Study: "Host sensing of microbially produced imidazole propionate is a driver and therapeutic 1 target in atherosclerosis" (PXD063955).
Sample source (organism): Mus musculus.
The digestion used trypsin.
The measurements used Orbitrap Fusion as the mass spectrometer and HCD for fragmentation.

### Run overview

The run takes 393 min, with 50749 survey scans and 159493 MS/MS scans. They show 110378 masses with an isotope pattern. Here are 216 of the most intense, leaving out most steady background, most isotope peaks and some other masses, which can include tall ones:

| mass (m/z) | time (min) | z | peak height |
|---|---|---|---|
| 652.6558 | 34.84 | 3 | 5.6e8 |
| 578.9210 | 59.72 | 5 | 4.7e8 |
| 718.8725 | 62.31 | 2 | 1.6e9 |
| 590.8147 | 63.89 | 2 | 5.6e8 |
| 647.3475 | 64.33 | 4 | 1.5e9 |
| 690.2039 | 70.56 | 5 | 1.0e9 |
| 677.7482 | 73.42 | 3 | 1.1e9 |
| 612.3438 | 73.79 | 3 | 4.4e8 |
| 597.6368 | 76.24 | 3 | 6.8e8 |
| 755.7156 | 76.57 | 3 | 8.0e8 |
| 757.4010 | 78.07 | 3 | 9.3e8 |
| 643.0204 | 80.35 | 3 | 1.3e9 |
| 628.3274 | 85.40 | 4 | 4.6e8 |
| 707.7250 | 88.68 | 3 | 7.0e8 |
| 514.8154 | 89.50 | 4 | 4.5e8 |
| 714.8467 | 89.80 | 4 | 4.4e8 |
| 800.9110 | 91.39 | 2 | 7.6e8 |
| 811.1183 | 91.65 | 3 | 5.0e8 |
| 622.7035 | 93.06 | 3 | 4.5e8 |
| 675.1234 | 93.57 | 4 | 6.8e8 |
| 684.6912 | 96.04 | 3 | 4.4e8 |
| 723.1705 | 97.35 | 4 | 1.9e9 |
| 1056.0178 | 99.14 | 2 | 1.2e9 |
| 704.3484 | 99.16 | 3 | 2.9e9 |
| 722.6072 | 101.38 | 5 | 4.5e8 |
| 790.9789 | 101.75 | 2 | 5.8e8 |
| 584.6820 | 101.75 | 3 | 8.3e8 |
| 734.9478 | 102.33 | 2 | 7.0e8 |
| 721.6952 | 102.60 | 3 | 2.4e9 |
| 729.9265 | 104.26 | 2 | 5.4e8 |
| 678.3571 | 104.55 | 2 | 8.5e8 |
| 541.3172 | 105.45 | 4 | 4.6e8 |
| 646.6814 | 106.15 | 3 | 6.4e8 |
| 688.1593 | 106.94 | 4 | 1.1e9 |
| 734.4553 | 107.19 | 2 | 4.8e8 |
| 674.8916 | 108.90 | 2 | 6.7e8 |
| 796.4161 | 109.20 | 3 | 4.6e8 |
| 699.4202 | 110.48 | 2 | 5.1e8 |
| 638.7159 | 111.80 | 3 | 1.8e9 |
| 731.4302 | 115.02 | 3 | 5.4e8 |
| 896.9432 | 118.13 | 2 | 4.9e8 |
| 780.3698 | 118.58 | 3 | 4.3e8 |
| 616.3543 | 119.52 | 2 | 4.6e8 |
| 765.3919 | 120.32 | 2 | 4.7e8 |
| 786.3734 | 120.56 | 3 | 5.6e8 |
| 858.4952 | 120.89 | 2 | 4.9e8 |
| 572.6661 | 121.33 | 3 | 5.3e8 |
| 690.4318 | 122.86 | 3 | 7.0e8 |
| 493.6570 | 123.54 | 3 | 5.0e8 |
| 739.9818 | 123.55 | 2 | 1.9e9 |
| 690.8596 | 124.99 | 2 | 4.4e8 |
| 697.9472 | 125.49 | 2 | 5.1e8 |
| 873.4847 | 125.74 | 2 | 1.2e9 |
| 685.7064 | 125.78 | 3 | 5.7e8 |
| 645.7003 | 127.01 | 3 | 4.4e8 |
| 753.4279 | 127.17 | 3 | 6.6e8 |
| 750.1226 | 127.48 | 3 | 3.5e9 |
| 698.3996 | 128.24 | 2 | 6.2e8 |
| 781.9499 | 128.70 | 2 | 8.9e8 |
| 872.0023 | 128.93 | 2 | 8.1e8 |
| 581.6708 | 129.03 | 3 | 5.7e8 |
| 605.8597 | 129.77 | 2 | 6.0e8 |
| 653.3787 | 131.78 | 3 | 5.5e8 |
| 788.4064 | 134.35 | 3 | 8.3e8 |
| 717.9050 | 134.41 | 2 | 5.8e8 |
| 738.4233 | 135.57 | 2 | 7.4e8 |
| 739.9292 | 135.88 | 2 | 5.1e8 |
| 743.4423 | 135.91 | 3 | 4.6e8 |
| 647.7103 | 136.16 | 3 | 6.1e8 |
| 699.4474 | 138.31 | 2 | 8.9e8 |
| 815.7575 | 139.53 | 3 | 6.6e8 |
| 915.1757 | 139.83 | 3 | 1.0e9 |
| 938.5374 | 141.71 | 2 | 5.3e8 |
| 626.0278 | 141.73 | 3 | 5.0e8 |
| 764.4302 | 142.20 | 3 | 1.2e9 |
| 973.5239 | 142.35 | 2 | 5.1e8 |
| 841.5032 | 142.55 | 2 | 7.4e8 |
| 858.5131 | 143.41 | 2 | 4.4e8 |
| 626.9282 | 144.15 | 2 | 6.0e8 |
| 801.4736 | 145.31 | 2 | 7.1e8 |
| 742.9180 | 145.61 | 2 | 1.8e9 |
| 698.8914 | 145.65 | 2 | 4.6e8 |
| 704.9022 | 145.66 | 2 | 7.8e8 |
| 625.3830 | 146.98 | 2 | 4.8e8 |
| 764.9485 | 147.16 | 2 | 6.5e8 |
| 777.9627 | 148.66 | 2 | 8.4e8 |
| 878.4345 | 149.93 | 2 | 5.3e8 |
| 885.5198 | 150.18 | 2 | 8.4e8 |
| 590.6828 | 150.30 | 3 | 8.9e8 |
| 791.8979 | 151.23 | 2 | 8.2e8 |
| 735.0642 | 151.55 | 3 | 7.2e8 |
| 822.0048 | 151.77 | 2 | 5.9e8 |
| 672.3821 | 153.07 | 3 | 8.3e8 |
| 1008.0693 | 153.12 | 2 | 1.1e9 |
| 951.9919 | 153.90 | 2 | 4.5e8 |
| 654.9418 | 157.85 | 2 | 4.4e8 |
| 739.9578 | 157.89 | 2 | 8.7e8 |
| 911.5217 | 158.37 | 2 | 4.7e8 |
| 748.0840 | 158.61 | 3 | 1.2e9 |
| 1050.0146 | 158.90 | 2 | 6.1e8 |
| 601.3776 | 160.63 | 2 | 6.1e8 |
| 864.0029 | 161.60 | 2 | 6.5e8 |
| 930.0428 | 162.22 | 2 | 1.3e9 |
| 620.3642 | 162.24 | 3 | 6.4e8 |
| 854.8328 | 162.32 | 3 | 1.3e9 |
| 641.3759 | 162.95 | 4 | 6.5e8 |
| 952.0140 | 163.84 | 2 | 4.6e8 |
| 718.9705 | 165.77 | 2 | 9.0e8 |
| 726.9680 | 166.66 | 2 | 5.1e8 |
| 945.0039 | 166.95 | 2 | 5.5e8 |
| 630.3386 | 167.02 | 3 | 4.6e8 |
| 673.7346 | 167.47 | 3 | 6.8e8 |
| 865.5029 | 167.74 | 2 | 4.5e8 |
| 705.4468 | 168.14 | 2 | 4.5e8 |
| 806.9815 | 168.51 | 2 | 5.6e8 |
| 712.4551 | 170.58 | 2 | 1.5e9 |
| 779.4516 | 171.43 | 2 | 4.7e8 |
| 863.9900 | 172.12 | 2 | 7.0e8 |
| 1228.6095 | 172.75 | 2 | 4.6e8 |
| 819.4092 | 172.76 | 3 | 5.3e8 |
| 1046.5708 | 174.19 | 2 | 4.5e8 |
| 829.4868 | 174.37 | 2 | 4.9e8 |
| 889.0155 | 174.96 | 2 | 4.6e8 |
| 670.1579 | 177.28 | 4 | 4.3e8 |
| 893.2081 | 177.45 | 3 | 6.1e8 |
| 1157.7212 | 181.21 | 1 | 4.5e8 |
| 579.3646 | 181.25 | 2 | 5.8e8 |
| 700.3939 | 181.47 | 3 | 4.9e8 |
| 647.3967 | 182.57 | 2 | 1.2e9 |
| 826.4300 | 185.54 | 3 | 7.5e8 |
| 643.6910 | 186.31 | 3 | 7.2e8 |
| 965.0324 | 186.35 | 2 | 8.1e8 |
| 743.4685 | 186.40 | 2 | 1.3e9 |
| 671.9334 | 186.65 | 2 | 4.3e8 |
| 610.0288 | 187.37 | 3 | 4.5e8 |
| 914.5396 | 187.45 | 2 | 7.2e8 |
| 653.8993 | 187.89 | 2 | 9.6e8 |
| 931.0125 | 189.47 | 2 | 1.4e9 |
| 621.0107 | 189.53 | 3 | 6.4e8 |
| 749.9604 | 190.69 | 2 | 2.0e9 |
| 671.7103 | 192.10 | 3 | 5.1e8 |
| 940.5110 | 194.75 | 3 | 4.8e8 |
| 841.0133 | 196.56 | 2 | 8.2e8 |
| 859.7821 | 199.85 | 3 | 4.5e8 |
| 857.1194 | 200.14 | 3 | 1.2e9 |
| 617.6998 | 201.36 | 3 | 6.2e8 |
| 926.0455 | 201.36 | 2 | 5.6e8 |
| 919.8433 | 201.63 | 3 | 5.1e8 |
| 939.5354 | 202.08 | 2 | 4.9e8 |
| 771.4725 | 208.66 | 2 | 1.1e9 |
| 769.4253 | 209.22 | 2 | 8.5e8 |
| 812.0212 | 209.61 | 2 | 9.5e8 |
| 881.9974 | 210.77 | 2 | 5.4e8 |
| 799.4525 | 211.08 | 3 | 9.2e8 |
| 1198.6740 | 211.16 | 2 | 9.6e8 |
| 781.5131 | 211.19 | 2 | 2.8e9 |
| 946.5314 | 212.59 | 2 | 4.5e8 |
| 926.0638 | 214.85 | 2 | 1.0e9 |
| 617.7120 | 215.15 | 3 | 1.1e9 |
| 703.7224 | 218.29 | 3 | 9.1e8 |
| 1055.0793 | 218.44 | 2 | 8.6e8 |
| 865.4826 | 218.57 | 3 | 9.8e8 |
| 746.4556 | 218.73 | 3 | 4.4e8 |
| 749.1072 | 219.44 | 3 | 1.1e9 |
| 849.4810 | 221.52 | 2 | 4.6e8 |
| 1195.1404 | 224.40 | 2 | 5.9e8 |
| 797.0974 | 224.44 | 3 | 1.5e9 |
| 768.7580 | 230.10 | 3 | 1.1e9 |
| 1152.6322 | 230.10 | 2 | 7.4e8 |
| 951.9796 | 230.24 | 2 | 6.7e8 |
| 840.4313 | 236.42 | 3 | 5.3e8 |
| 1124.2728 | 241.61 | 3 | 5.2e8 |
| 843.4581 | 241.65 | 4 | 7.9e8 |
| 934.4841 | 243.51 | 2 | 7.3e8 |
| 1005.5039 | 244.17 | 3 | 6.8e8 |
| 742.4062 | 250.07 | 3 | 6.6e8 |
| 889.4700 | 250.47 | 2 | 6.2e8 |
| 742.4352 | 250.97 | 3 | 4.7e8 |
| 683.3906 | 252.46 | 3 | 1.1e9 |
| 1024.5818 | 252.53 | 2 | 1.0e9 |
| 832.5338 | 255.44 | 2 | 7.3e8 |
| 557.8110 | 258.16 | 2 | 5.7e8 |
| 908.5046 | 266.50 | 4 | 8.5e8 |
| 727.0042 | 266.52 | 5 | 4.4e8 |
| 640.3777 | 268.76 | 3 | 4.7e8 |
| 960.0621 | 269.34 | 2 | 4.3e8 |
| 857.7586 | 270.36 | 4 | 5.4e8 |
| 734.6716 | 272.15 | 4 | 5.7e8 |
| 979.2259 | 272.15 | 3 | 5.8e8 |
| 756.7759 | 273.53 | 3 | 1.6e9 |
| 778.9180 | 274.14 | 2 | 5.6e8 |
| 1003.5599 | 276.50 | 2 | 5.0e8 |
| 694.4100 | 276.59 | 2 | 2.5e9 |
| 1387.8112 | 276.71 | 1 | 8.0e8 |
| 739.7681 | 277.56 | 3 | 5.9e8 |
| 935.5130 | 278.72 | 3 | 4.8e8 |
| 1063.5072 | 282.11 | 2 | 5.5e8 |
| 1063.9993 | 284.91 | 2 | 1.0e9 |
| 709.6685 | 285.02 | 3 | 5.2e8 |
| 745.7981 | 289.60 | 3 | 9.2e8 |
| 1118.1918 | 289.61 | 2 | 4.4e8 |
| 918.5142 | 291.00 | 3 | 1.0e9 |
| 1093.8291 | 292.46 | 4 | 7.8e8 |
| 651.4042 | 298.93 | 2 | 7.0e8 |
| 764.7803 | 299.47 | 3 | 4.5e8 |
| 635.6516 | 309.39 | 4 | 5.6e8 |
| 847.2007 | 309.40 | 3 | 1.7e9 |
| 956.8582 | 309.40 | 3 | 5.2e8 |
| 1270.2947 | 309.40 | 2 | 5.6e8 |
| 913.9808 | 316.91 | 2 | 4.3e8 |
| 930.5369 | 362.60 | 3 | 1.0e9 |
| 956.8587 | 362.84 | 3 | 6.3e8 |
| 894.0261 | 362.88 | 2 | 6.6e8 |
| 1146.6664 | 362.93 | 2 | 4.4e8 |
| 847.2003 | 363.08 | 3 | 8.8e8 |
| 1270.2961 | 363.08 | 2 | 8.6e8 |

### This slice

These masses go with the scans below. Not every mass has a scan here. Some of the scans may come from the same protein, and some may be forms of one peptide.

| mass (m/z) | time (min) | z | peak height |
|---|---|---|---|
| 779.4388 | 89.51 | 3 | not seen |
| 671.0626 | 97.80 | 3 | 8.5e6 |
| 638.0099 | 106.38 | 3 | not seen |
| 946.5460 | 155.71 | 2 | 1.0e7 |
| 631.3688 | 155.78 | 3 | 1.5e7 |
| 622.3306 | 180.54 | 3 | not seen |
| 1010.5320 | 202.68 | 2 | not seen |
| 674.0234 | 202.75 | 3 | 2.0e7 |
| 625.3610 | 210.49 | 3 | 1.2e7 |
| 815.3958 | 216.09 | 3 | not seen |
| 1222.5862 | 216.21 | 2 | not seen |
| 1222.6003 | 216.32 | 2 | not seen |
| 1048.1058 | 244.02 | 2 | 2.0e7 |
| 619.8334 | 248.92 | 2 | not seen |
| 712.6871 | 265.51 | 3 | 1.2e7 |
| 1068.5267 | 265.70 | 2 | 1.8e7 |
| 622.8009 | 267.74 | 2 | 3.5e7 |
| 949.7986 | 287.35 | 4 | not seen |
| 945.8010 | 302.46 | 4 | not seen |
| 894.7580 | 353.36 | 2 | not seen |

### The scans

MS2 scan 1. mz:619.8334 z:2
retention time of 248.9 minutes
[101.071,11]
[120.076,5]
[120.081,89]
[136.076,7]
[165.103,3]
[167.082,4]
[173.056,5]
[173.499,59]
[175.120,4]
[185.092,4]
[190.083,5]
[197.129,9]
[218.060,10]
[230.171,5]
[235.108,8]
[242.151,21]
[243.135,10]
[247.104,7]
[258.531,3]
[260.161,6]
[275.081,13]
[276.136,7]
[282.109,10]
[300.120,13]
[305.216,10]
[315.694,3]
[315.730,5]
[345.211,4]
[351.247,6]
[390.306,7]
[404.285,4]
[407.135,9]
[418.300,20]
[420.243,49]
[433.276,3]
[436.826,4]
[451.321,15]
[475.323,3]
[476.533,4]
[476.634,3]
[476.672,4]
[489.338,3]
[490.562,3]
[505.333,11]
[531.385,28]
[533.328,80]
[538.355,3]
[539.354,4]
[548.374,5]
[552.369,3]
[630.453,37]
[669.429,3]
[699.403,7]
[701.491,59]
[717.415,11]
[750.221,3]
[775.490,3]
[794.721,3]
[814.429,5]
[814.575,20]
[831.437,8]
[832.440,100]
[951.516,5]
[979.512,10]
Top candidate: [+304.2071]-DLPSDFQL 0.98
Peaks accounted for: y2 at 260.161 | b1 at 420.243 | b2 at 533.328 | b4 at 717.415 | b5 at 832.440 | b6 at 979.512 | y2-H2O at 242.151 | y2-NH3 at 243.135 | b4-H2O at 699.403 | b5-H2O at 814.429 | a2 at 505.333 | a6 at 951.516 | internal PS-H2O at 167.082 | internal PS at 185.092 | internal FQ at 276.136 | internal PSD-H2O at 282.109 | internal PSD at 300.120 | immonium Q at 101.071 | immonium F at 120.081 | tag ion at 305.216

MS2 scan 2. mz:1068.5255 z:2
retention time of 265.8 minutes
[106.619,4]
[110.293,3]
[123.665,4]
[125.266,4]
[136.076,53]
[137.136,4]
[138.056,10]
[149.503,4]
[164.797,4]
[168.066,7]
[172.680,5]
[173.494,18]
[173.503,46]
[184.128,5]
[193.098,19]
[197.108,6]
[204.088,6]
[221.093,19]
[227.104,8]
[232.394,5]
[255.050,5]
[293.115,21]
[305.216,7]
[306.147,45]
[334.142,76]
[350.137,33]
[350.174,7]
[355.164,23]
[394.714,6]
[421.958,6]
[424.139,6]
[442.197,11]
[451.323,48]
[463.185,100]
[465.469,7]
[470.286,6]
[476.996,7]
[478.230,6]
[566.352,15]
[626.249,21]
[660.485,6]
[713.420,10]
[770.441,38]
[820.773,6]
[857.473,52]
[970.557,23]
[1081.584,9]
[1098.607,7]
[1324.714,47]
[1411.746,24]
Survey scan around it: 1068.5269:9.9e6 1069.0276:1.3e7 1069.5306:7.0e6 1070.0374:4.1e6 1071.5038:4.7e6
Top candidate: [+42.0106]-AGYEYVSPEQLSGFDK[+304.2071] 0.99
Peaks accounted for: y1 at 451.323 | y2 at 566.352 | y3 at 713.420 | y4 at 770.441 | y5 at 857.473 | y6 at 970.557 | y7 at 1098.607 | y9 at 1324.714 | y10 at 1411.746 | b3 at 334.142 | b4 at 463.185 | b5 at 626.249 | y7-NH3 at 1081.584 | a3 at 306.147 | internal GY-CO at 193.098 | internal GY at 221.093 | internal PE at 227.104 | internal YE at 293.115 | internal GYE at 350.137 | internal YVS at 350.174 | internal PEQ at 355.164 | internal SPEQ at 442.197 | immonium Y at 136.076 | tag ion at 305.216

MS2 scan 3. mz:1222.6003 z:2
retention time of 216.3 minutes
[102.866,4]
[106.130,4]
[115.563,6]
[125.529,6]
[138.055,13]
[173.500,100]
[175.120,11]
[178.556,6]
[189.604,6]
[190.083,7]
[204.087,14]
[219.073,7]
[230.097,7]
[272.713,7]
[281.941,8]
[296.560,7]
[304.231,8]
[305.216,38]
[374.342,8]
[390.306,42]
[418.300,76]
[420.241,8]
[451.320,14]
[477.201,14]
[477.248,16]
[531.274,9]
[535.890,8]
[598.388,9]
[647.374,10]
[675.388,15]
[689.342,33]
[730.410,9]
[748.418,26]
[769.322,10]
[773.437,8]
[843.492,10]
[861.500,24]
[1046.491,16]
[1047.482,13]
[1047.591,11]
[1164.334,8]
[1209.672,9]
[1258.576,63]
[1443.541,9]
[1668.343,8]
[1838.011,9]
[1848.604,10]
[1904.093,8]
Top candidate: [+304.2071]-LPC[+57.0215]PEGLDPDIEDASPVC[+57.0215]R 0.90
Peaks accounted for: y1 at 175.120 | y4 at 531.274 | y6 at 689.342 | y9 at 1046.491 | y11 at 1258.576 | b1 at 418.300 | b3 at 675.388 | a1 at 390.306 | tag ion at 305.216

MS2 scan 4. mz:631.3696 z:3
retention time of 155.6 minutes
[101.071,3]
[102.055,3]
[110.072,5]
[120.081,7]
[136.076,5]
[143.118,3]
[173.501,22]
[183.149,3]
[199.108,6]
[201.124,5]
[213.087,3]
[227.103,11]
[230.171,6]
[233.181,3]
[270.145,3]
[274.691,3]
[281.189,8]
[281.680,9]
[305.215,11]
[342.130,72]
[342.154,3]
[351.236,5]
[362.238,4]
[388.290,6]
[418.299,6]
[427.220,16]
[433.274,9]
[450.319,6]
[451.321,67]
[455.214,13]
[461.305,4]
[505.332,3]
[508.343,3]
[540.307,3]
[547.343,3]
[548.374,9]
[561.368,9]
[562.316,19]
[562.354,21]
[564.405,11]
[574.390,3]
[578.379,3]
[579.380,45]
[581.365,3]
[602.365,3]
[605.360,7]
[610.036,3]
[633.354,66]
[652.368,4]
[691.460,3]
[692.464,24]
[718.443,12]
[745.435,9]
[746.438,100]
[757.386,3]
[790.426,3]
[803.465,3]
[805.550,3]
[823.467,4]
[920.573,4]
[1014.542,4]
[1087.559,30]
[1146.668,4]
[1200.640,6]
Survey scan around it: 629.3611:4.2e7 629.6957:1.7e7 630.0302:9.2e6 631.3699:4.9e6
Top candidate: [+304.2071]-QEAIPEDIIQK[+304.2071] 0.99
Peaks accounted for: y1 at 451.321 | y2 at 579.380 | y3 at 692.464 | y4 at 805.550 | y5 at 920.573 | y7 at 1146.668 | b1 at 433.274 | b2 at 562.316 | b3 at 633.354 | b4 at 746.438 | b7 at 1087.559 | b8 at 1200.640 | y2-H2O at 561.368 | y2-NH3 at 562.354 | y2-NH3++ at 281.680 | a3 at 605.360 | a4 at 718.443 | internal PE-CO at 199.108 | internal PE at 227.103 | internal PED at 342.130 | internal IPED at 455.214 | immonium Q at 101.071 | immonium E at 102.055 | tag ion at 305.215

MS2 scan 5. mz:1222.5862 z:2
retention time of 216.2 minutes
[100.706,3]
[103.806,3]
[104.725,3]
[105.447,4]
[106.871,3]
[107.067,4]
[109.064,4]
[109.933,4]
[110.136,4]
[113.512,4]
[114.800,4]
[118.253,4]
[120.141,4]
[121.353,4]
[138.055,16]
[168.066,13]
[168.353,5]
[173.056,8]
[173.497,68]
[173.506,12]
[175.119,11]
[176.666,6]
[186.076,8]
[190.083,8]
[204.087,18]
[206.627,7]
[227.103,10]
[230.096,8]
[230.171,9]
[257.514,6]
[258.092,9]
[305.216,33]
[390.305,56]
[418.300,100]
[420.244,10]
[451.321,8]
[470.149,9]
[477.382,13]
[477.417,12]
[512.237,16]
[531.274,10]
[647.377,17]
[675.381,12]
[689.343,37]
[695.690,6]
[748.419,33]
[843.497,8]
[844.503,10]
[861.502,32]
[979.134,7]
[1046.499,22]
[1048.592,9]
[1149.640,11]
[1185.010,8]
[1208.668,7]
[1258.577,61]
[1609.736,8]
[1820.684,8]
Same precursor as scan 3 and at about the same time. Recurring here: scan 3's b1, b3, y1, y4, y6, y9 and y11.
Top candidate: [+304.2071]-LPC[+57.0215]PEGLDPDIEDASPVC[+57.0215]R 0.90
Peaks accounted for: y1 at 175.119 | y4 at 531.274 | y6 at 689.343 | y9 at 1046.499 | y11 at 1258.577 | b1 at 418.300 | b3 at 675.381 | a1 at 390.305 | internal PEGLD at 512.237 | tag ion at 305.216

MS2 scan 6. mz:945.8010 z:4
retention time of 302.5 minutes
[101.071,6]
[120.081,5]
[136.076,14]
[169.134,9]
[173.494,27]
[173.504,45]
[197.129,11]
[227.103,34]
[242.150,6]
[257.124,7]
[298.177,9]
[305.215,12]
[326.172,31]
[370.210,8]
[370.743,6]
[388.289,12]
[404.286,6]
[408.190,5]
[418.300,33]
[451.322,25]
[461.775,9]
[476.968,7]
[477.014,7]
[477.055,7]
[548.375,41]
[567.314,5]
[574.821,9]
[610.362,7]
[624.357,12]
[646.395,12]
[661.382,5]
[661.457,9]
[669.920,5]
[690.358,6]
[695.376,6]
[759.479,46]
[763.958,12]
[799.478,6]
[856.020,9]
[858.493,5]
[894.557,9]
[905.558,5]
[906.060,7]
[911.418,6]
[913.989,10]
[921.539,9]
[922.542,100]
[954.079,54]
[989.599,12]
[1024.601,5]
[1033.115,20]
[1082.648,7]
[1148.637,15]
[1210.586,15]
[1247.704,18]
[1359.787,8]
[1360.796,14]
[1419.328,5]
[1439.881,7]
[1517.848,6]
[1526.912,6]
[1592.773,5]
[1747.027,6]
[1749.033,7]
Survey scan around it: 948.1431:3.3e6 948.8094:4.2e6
Top candidate: [+304.2071]-LPMLYPEVIQQVSAPVIASTTQEK[+304.2071]PK[+304.2071] 0.99
Peaks accounted for: y1 at 451.322 | y2 at 548.375 | y6++ at 669.920 | y7 at 1439.881 | y8 at 1526.912 | y8++ at 763.958 | y9++ at 799.478 | y10++ at 856.020 | y11++ at 905.558 | y12++ at 954.079 | y13++ at 989.599 | y14++ at 1033.115 | y15++ at 1082.648 | b1 at 418.300 | b3 at 646.395 | b4 at 759.479 | b5 at 922.542 | b7 at 1148.637 | b8 at 1247.704 | b9 at 1360.796 | y14-NH3++ at 1024.601 | internal PV-CO at 169.134 | internal PV at 197.129 | internal PE at 227.103 | internal IQ at 242.150 | internal QQ at 257.124 | internal PEV at 326.172 | internal IQQ at 370.210 | internal PEVIQ at 567.314 | internal PEVIQQ at 695.376 | immonium Q at 101.071 | immonium Y at 136.076 | tag ion at 305.215 | y11++ isotope at 906.060

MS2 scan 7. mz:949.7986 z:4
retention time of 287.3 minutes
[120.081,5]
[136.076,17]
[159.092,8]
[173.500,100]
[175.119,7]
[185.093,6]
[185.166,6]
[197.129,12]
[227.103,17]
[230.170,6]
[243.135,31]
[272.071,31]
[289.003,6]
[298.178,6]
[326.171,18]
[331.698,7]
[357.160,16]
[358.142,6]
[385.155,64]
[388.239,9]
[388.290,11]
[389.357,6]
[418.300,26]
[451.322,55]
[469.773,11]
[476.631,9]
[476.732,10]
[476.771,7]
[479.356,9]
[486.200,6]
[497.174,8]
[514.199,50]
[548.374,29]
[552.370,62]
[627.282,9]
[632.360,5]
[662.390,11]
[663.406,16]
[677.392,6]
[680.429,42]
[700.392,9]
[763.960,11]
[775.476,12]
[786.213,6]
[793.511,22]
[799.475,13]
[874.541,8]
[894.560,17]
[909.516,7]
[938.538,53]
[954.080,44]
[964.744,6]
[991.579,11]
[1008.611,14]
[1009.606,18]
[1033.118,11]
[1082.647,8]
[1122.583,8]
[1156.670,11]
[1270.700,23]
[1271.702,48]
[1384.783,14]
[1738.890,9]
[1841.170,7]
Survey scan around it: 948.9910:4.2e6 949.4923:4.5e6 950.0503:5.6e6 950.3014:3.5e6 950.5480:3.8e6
Compared with scan 6, this peptide measures about 15.99 Da heavier. The peaks in common include that scan's b1, y1, y2, y8++, y9++, y12++, y14++ and y15++. Moved by the same mass: that scan's b3 to 662.390, b4 to 775.476, b5 to 938.538.
Top candidate: [+304.2071]-LPM[+15.9949]LYPEVIQQVSAPVIASTTQEK[+304.2071]PK[+304.2071] 0.90
Peaks accounted for: y1 at 451.322 | y2 at 548.374 | y8++ at 763.960 | y9++ at 799.475 | y12++ at 954.080 | y14++ at 1033.118 | y15++ at 1082.647 | b1 at 418.300 | b3 at 662.390 | b4 at 775.476 | b5 at 938.538 | b5-CH4SO at 874.541 | internal PEV at 326.171 | immonium Y at 136.076

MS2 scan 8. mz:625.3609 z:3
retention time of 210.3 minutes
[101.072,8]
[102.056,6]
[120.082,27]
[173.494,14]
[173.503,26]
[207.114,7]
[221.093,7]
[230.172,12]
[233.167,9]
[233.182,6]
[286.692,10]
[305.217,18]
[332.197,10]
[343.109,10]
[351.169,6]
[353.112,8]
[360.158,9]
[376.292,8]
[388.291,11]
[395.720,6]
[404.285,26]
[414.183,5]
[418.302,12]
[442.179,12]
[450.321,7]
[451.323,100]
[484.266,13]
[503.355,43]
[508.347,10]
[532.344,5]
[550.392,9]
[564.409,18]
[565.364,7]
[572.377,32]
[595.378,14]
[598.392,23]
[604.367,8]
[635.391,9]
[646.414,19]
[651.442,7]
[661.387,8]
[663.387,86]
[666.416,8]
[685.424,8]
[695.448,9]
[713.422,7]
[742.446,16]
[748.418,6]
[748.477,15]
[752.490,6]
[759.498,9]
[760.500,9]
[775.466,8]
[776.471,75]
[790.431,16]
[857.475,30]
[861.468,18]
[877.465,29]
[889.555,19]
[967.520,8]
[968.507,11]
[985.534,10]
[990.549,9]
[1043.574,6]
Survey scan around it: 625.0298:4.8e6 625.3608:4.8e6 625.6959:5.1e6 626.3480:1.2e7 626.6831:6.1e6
Top candidate: [+304.2071]-DIAGEAISFASGK[+304.2071] 0.90
Peaks accounted for: y1 at 451.323 | y2 at 508.347 | y3 at 595.378 | y4 at 666.416 | b3 at 604.367 | b4 at 661.387 | b5 at 790.431 | b6 at 861.468 | b8-H2O at 1043.574 | immonium E at 102.056 | immonium F at 120.082 | tag ion at 305.217

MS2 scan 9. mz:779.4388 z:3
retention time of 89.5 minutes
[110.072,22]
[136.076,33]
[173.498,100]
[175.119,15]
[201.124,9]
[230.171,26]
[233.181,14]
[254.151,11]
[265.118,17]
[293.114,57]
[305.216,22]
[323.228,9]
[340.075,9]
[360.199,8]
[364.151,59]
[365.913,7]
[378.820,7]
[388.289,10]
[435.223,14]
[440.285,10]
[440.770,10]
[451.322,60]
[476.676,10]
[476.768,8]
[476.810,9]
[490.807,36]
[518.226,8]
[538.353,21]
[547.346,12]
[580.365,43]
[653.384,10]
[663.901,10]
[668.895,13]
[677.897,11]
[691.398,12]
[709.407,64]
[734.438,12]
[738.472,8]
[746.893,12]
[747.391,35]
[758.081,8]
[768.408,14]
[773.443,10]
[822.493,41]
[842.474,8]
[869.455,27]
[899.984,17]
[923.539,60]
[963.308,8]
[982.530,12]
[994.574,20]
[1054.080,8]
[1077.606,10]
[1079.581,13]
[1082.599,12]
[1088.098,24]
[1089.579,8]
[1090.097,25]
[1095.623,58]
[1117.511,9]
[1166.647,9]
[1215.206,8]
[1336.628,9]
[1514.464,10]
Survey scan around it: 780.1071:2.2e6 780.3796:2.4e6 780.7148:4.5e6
Top candidate: [+304.2071]-K[+304.2071]QDLSSSLTDDSK[+304.2071] 0.99
Peaks accounted for: y1 at 451.322 | y2 at 538.353 | y3 at 653.384 | y4 at 768.408 | y5 at 869.455 | y5++ at 435.223 | y6 at 982.530 | b3++ at 490.807 | b4++ at 547.346 | b7++ at 677.897 | b8++ at 734.438 | b10++ at 842.474 | b11++ at 899.984 | b7-H2O++ at 668.895 | parent-H2O+++ at 773.443 | tag ion at 305.216

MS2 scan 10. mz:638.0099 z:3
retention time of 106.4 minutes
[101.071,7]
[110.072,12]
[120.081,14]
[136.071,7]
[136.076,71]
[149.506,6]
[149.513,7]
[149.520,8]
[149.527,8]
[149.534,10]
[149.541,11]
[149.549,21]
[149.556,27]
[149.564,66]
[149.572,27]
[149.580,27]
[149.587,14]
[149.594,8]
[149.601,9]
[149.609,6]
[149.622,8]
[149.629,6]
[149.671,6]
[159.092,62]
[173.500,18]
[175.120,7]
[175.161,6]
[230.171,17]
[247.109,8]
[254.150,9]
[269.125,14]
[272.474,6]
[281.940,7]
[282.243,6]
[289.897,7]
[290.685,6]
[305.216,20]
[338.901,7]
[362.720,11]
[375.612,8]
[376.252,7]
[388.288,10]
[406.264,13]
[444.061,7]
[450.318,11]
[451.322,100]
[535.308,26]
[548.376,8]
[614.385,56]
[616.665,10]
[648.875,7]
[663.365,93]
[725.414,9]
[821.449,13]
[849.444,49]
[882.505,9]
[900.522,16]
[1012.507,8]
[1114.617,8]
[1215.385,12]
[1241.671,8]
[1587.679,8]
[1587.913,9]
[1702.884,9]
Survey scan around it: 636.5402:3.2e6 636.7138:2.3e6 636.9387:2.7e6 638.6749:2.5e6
Top candidate: [+304.2071]-TEQWYGTQYK[+304.2071] 0.99
Peaks accounted for: y1 at 451.322 | y2 at 614.385 | y5 at 900.522 | b1 at 406.264 | b2 at 535.308 | b3 at 663.365 | b4 at 849.444 | b5 at 1012.507 | y3-NH3 at 725.414 | y5-H2O at 882.505 | a4 at 821.449 | immonium Q at 101.071 | immonium Y at 136.076 | immonium W at 159.092 | tag ion at 305.216

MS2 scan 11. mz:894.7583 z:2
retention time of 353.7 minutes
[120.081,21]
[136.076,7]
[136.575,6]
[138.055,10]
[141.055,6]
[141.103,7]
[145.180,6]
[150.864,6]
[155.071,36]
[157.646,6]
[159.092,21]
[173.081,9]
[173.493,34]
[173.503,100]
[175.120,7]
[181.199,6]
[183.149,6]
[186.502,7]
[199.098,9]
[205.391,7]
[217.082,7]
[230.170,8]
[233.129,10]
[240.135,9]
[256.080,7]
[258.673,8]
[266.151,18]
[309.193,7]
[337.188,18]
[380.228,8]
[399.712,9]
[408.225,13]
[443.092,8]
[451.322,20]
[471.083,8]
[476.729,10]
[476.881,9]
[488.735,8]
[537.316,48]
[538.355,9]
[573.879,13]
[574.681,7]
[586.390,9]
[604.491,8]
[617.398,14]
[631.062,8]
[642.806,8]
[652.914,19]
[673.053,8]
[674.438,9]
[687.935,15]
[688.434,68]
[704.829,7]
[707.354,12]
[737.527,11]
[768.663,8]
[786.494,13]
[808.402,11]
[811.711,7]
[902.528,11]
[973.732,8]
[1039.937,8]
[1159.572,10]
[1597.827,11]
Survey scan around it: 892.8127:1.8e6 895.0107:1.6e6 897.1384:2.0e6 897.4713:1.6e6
Top candidate: unknown

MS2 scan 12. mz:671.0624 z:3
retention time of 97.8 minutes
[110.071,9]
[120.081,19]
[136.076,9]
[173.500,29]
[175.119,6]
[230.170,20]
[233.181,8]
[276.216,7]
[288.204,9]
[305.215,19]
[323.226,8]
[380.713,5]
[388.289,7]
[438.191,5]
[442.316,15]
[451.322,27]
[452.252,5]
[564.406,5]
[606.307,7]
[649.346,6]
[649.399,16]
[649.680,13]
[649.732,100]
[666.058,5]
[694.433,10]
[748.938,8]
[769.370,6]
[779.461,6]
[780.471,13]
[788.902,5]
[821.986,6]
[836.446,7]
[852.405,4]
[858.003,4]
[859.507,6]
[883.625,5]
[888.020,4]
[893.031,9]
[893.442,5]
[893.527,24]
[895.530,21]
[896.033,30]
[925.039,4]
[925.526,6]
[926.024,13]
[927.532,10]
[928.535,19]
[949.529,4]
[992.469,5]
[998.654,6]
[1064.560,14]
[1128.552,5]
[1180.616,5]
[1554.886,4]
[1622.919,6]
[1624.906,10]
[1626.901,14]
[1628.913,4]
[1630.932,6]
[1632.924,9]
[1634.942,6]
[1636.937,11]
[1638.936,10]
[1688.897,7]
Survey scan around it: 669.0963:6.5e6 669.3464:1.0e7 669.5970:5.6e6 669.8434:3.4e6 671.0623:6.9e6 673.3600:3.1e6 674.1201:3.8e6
Top candidate: [+304.2071]-M[+15.9949]ATFEIDK[+304.2071]K[+304.2071] 0.90
Peaks accounted for: y1 at 451.322 | y2 at 883.625 | y2++ at 442.316 | y3 at 998.654 | y6++ at 694.433 | y8++ at 780.471 | b1 at 452.252 | b7 at 1128.552 | b5-CH4SO at 836.446 | b6-CH4SO at 949.529 | b7-CH4SO at 1064.560 | parent-CH4SO+++ at 649.732 | immonium F at 120.081 | tag ion at 305.215

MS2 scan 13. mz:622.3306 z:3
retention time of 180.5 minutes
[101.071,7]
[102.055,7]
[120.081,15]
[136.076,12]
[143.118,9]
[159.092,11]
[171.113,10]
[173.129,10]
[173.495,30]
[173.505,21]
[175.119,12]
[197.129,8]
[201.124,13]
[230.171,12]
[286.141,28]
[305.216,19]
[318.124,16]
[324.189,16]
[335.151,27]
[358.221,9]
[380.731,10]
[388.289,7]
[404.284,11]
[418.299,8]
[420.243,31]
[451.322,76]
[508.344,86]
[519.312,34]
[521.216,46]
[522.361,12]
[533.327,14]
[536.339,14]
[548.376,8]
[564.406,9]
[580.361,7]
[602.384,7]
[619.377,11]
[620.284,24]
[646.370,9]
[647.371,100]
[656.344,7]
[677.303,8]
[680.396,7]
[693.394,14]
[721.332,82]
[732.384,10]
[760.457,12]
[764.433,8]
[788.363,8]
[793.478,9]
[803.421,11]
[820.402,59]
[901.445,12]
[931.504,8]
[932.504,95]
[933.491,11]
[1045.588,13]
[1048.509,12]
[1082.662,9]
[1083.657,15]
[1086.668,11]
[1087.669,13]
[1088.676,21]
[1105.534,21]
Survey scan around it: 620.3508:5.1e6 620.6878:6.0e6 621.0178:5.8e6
Top candidate: [+304.2071]-DVQIGDIVTVGEC[+57.0215]R 0.90
Peaks accounted for: y1 at 175.119 | y2 at 335.151 | y4 at 521.216 | y5 at 620.284 | y6 at 721.332 | y7 at 820.402 | y8 at 933.491 | y9 at 1048.509 | y10 at 1105.534 | b1 at 420.243 | b2 at 519.312 | b3 at 647.371 | b4 at 760.457 | b6 at 932.504 | b7 at 1045.588 | y2-NH3 at 318.124 | a3 at 619.377 | internal IG-CO at 143.118 | internal IG at 171.113 | internal VT-CO at 173.129 | internal VT at 201.124 | internal IGD at 286.141 | immonium Q at 101.071 | immonium E at 102.055 | tag ion at 305.216

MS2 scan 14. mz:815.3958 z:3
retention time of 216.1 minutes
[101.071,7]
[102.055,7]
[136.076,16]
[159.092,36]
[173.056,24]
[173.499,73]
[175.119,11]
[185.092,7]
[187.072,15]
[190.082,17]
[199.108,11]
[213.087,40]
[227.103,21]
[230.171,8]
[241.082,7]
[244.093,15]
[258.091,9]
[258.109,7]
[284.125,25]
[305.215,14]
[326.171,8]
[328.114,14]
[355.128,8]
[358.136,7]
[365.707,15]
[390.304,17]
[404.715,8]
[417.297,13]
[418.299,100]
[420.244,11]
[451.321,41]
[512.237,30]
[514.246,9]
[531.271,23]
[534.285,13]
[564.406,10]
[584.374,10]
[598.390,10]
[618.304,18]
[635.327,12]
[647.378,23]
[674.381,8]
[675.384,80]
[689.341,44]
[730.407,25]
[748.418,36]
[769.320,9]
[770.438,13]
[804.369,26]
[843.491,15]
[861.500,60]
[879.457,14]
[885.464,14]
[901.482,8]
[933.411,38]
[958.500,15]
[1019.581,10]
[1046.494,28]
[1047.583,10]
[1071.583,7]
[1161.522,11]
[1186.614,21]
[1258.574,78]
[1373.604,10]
The same neutral mass as scan 5, at another charge and at about the same time. Shared peaks include scan 5's b1, b3, y1, y4, y6, y9 and y11.
Top candidate: [+304.2071]-LPC[+57.0215]PEGLDPDIEDASPVC[+57.0215]R 0.99
Peaks accounted for: y1 at 175.119 | y4 at 531.271 | y5 at 618.304 | y6 at 689.341 | y7 at 804.369 | y8 at 933.411 | y9 at 1046.494 | y10 at 1161.522 | y11 at 1258.574 | y12 at 1373.604 | b1 at 418.299 | b3 at 675.384 | b5 at 901.482 | b6 at 958.500 | b7 at 1071.583 | b8 at 1186.614 | y4-NH3 at 514.246 | a1 at 390.304 | internal SP at 185.092 | internal EG at 187.072 | internal PE-CO at 199.108 | internal DP at 213.087 | internal PE at 227.103 | internal PC[+57.0215] at 258.091 | internal PEG at 284.125 | internal LDP at 326.171 | internal DPD at 328.114 | internal PEGLD at 512.237 | immonium E at 102.055 | tag ion at 305.215

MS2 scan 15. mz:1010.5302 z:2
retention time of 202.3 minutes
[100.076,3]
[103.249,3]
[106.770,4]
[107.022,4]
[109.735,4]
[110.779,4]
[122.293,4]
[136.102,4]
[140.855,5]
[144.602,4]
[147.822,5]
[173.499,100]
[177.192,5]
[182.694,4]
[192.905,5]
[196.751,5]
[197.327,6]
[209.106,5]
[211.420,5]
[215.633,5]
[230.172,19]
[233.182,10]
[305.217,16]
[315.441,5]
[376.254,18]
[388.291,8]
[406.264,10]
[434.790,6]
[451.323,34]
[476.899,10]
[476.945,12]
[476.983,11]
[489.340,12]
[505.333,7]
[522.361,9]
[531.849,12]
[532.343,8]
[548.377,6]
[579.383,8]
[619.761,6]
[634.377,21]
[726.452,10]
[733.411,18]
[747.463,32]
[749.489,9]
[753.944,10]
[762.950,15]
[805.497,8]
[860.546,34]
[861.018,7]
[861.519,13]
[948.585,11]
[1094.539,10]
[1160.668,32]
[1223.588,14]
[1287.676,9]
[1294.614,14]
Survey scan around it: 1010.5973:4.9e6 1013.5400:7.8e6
Top candidate: [+304.2071]-AIEDMTEEAFQK[+304.2071] 0.99
Peaks accounted for: y1 at 451.323 | y2 at 579.383 | y3 at 726.452 | y8 at 1287.676 | b1 at 376.254 | b2 at 489.340 | b4 at 733.411 | b7 at 1094.539 | b8 at 1223.588 | b9 at 1294.614 | tag ion at 305.217
Likely interfering peptide: [+304.2071]-TVELLPDGAANLAK[+304.2071] (2+), giving b2 at 505.333 | y2 at 522.361 | b3 at 634.377 | b4 at 747.463 | y4 at 749.489 | b5 at 860.546 | y7 at 948.585 | y9 at 1160.668

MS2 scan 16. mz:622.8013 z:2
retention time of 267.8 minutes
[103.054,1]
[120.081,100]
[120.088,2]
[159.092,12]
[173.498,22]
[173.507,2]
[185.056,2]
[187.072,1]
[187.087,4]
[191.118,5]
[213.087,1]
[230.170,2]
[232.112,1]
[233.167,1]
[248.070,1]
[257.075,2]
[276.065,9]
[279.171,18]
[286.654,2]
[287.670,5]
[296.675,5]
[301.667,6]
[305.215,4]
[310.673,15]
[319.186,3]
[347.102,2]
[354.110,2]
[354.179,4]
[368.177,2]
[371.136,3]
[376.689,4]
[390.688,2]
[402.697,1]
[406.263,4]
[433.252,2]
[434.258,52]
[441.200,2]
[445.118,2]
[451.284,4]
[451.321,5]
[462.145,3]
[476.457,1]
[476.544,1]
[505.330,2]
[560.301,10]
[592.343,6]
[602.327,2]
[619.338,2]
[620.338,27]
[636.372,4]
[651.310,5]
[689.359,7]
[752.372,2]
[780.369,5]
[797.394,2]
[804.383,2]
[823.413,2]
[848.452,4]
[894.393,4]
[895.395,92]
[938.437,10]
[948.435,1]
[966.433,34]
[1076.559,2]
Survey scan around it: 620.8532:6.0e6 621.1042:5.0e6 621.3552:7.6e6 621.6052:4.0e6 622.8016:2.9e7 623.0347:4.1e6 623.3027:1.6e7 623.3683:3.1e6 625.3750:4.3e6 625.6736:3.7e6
Top candidate: [+304.2071]-EWC[+57.0215]DAFL 0.95
Peaks accounted for: y2 at 279.171 | b1 at 434.258 | b2 at 620.338 | b3 at 780.369 | b4 at 895.395 | b5 at 966.433 | b2-H2O at 602.327 | a1 at 406.263 | a2 at 592.343 | a3 at 752.372 | a5 at 938.437 | internal DA at 187.072 | internal C[+57.0215]D-CO at 248.070 | internal C[+57.0215]D at 276.065 | internal C[+57.0215]DA at 347.102 | internal WC[+57.0215]D at 462.145 | immonium F at 120.081 | immonium W at 159.092 | tag ion at 305.215

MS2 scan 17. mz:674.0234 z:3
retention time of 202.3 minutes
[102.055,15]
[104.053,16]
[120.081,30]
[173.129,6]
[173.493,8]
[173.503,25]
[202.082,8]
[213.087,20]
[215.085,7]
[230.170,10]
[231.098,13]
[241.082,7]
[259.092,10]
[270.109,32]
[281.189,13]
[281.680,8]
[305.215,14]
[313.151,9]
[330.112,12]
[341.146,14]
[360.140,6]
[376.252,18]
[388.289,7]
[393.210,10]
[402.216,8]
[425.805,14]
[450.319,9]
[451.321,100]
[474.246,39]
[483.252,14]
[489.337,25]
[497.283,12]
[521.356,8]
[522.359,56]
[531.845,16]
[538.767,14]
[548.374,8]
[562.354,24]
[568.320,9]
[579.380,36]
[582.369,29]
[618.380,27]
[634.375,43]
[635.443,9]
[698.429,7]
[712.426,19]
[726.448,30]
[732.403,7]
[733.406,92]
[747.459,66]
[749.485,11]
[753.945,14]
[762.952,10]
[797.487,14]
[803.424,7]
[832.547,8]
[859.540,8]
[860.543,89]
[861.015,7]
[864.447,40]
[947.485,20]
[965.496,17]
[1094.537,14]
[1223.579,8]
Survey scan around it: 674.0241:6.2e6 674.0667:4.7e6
Same neutral mass as scan 15, in a different charge state and at about the same time. Recurring here: that scan's b1, b2, b4, b7, b8, y1, y2 and y3.
Top candidate: [+304.2071]-AIEDMTEEAFQK[+304.2071] 0.99
Peaks accounted for: y1 at 451.321 | y2 at 579.380 | y3 at 726.448 | y4 at 797.487 | b1 at 376.252 | b2 at 489.337 | b3 at 618.380 | b4 at 733.406 | b5 at 864.447 | b6 at 965.496 | b7 at 1094.537 | b8 at 1223.579 | y2-NH3 at 562.354 | y2-NH3++ at 281.680 | b6-H2O at 947.485 | internal TEE at 360.140 | immonium E at 102.055 | immonium M at 104.053 | immonium F at 120.081 | tag ion at 305.215
Likely interfering peptide: [+304.2071]-TVELLPDGAANLAK[+304.2071] (3+), giving y2 at 522.359 | b3 at 634.375 | y3 at 635.443 | b4 at 747.459 | y4 at 749.485 | b5 at 860.543

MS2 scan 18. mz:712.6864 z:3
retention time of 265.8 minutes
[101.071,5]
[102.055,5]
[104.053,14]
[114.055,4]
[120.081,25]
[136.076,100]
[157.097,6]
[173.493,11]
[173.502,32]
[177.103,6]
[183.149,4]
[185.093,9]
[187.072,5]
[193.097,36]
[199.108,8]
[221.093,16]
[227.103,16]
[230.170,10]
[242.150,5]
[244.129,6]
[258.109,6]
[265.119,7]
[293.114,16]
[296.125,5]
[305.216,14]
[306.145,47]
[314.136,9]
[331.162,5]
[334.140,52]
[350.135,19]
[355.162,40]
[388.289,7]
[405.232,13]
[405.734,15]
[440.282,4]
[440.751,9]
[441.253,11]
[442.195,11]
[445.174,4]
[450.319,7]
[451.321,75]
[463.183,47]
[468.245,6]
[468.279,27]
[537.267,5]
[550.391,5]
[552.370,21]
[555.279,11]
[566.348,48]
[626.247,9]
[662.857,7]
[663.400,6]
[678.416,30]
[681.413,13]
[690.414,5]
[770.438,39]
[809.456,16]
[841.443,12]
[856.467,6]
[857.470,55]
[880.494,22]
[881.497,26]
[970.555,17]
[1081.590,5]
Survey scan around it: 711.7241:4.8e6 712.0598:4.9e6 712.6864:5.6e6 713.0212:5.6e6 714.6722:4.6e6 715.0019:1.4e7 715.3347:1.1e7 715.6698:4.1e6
The same neutral mass as scan 2, in a different charge state and at about the same time. Shared peaks include scan 2's b3, b4, b5, y1, y2, y4, y5 and y6.
Top candidate: [+42.0106]-AGYEYVSPEQLSGFDK[+304.2071] 0.99
Peaks accounted for: y1 at 451.321 | y2 at 566.348 | y4 at 770.438 | y5 at 857.470 | y6 at 970.555 | y9++ at 662.857 | b1 at 114.055 | b3 at 334.140 | b4 at 463.183 | b5 at 626.247 | y7-NH3 at 1081.590 | b4-H2O at 445.174 | a3 at 306.145 | internal SP-CO at 157.097 | internal SP at 185.093 | internal GY-CO at 193.097 | internal PE-CO at 199.108 | internal GY at 221.093 | internal PE at 227.103 | internal QL at 242.150 | internal EQ at 258.109 | internal YE-CO at 265.119 | internal YE at 293.114 | internal SPE-H2O at 296.125 | internal SPE at 314.136 | internal GYE at 350.135 | internal PEQ at 355.162 | internal SPEQ at 442.195 | internal PEQL at 468.245 | internal PEQLS at 555.279 | immonium Q at 101.071 | immonium E at 102.055 | immonium F at 120.081 | immonium Y at 136.076 | tag ion at 305.216

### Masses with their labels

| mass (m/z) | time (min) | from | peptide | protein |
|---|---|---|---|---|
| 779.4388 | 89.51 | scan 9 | [+304.2071]-K[+304.2071]QDLSSSLTDDSK[+304.2071] | Birc6 |
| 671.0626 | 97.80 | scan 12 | [+304.2071]-M[+15.9949]ATFEIDK[+304.2071]K[+304.2071] | Ide |
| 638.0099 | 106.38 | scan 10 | [+304.2071]-TEQWYGTQYK[+304.2071] | Ide |
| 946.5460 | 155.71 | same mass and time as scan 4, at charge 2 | [+304.2071]-QEAIPEDIIQK[+304.2071] | a variant or close relative of Ide |
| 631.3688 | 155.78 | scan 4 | [+304.2071]-QEAIPEDIIQK[+304.2071] | a variant or close relative of Ide |
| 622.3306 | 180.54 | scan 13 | [+304.2071]-DVQIGDIVTVGEC[+57.0215]R | Rps11 |
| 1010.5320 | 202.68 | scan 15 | [+304.2071]-AIEDMTEEAFQK[+304.2071] | Ide |
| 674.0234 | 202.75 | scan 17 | [+304.2071]-AIEDMTEEAFQK[+304.2071] | Ide |
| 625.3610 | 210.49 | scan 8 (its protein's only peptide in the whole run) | [+304.2071]-DIAGEAISFASGK[+304.2071] | Ppp2r3a (rests on one peptide) |
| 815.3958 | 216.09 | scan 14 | [+304.2071]-LPC[+57.0215]PEGLDPDIEDASPVC[+57.0215]R | Birc6 |
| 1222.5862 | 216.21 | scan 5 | [+304.2071]-LPC[+57.0215]PEGLDPDIEDASPVC[+57.0215]R | Birc6 |
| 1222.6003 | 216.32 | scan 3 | [+304.2071]-LPC[+57.0215]PEGLDPDIEDASPVC[+57.0215]R | Birc6 |
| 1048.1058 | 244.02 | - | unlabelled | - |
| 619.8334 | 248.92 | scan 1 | [+304.2071]-DLPSDFQL | Birc6 |
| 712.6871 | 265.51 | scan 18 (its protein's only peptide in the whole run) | [+42.0106]-AGYEYVSPEQLSGFDK[+304.2071] | Selenoi (rests on one peptide) |
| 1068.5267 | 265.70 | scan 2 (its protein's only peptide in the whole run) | [+42.0106]-AGYEYVSPEQLSGFDK[+304.2071] | Selenoi (rests on one peptide) |
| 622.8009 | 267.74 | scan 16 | [+304.2071]-EWC[+57.0215]DAFL | Banf1 |
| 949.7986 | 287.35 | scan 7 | [+304.2071]-LPM[+15.9949]LYPEVIQQVSAPVIASTTQEK[+304.2071]PK[+304.2071] | Birc6 |
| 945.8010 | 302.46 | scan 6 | [+304.2071]-LPMLYPEVIQQVSAPVIASTTQEK[+304.2071]PK[+304.2071] | Birc6 |
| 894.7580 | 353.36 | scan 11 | unlabelled | - |

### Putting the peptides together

- Scans 1, 3, 5, 6, 7, 9 and 14: 4 peptides of Dual E2 ubiquitin-conjugating enzyme/E3 ubiquitin-protein ligase BIRC6 (Birc6, O88738). These scans cover residues 3608-3620, 4111-4136, 4836-4854 and 4875-4882 of its 4882 residues.
- Scans 4, 10, 12, 15 and 17: 4 peptides of Insulin-degrading enzyme (Ide, Q9JHR7) or of its close relatives.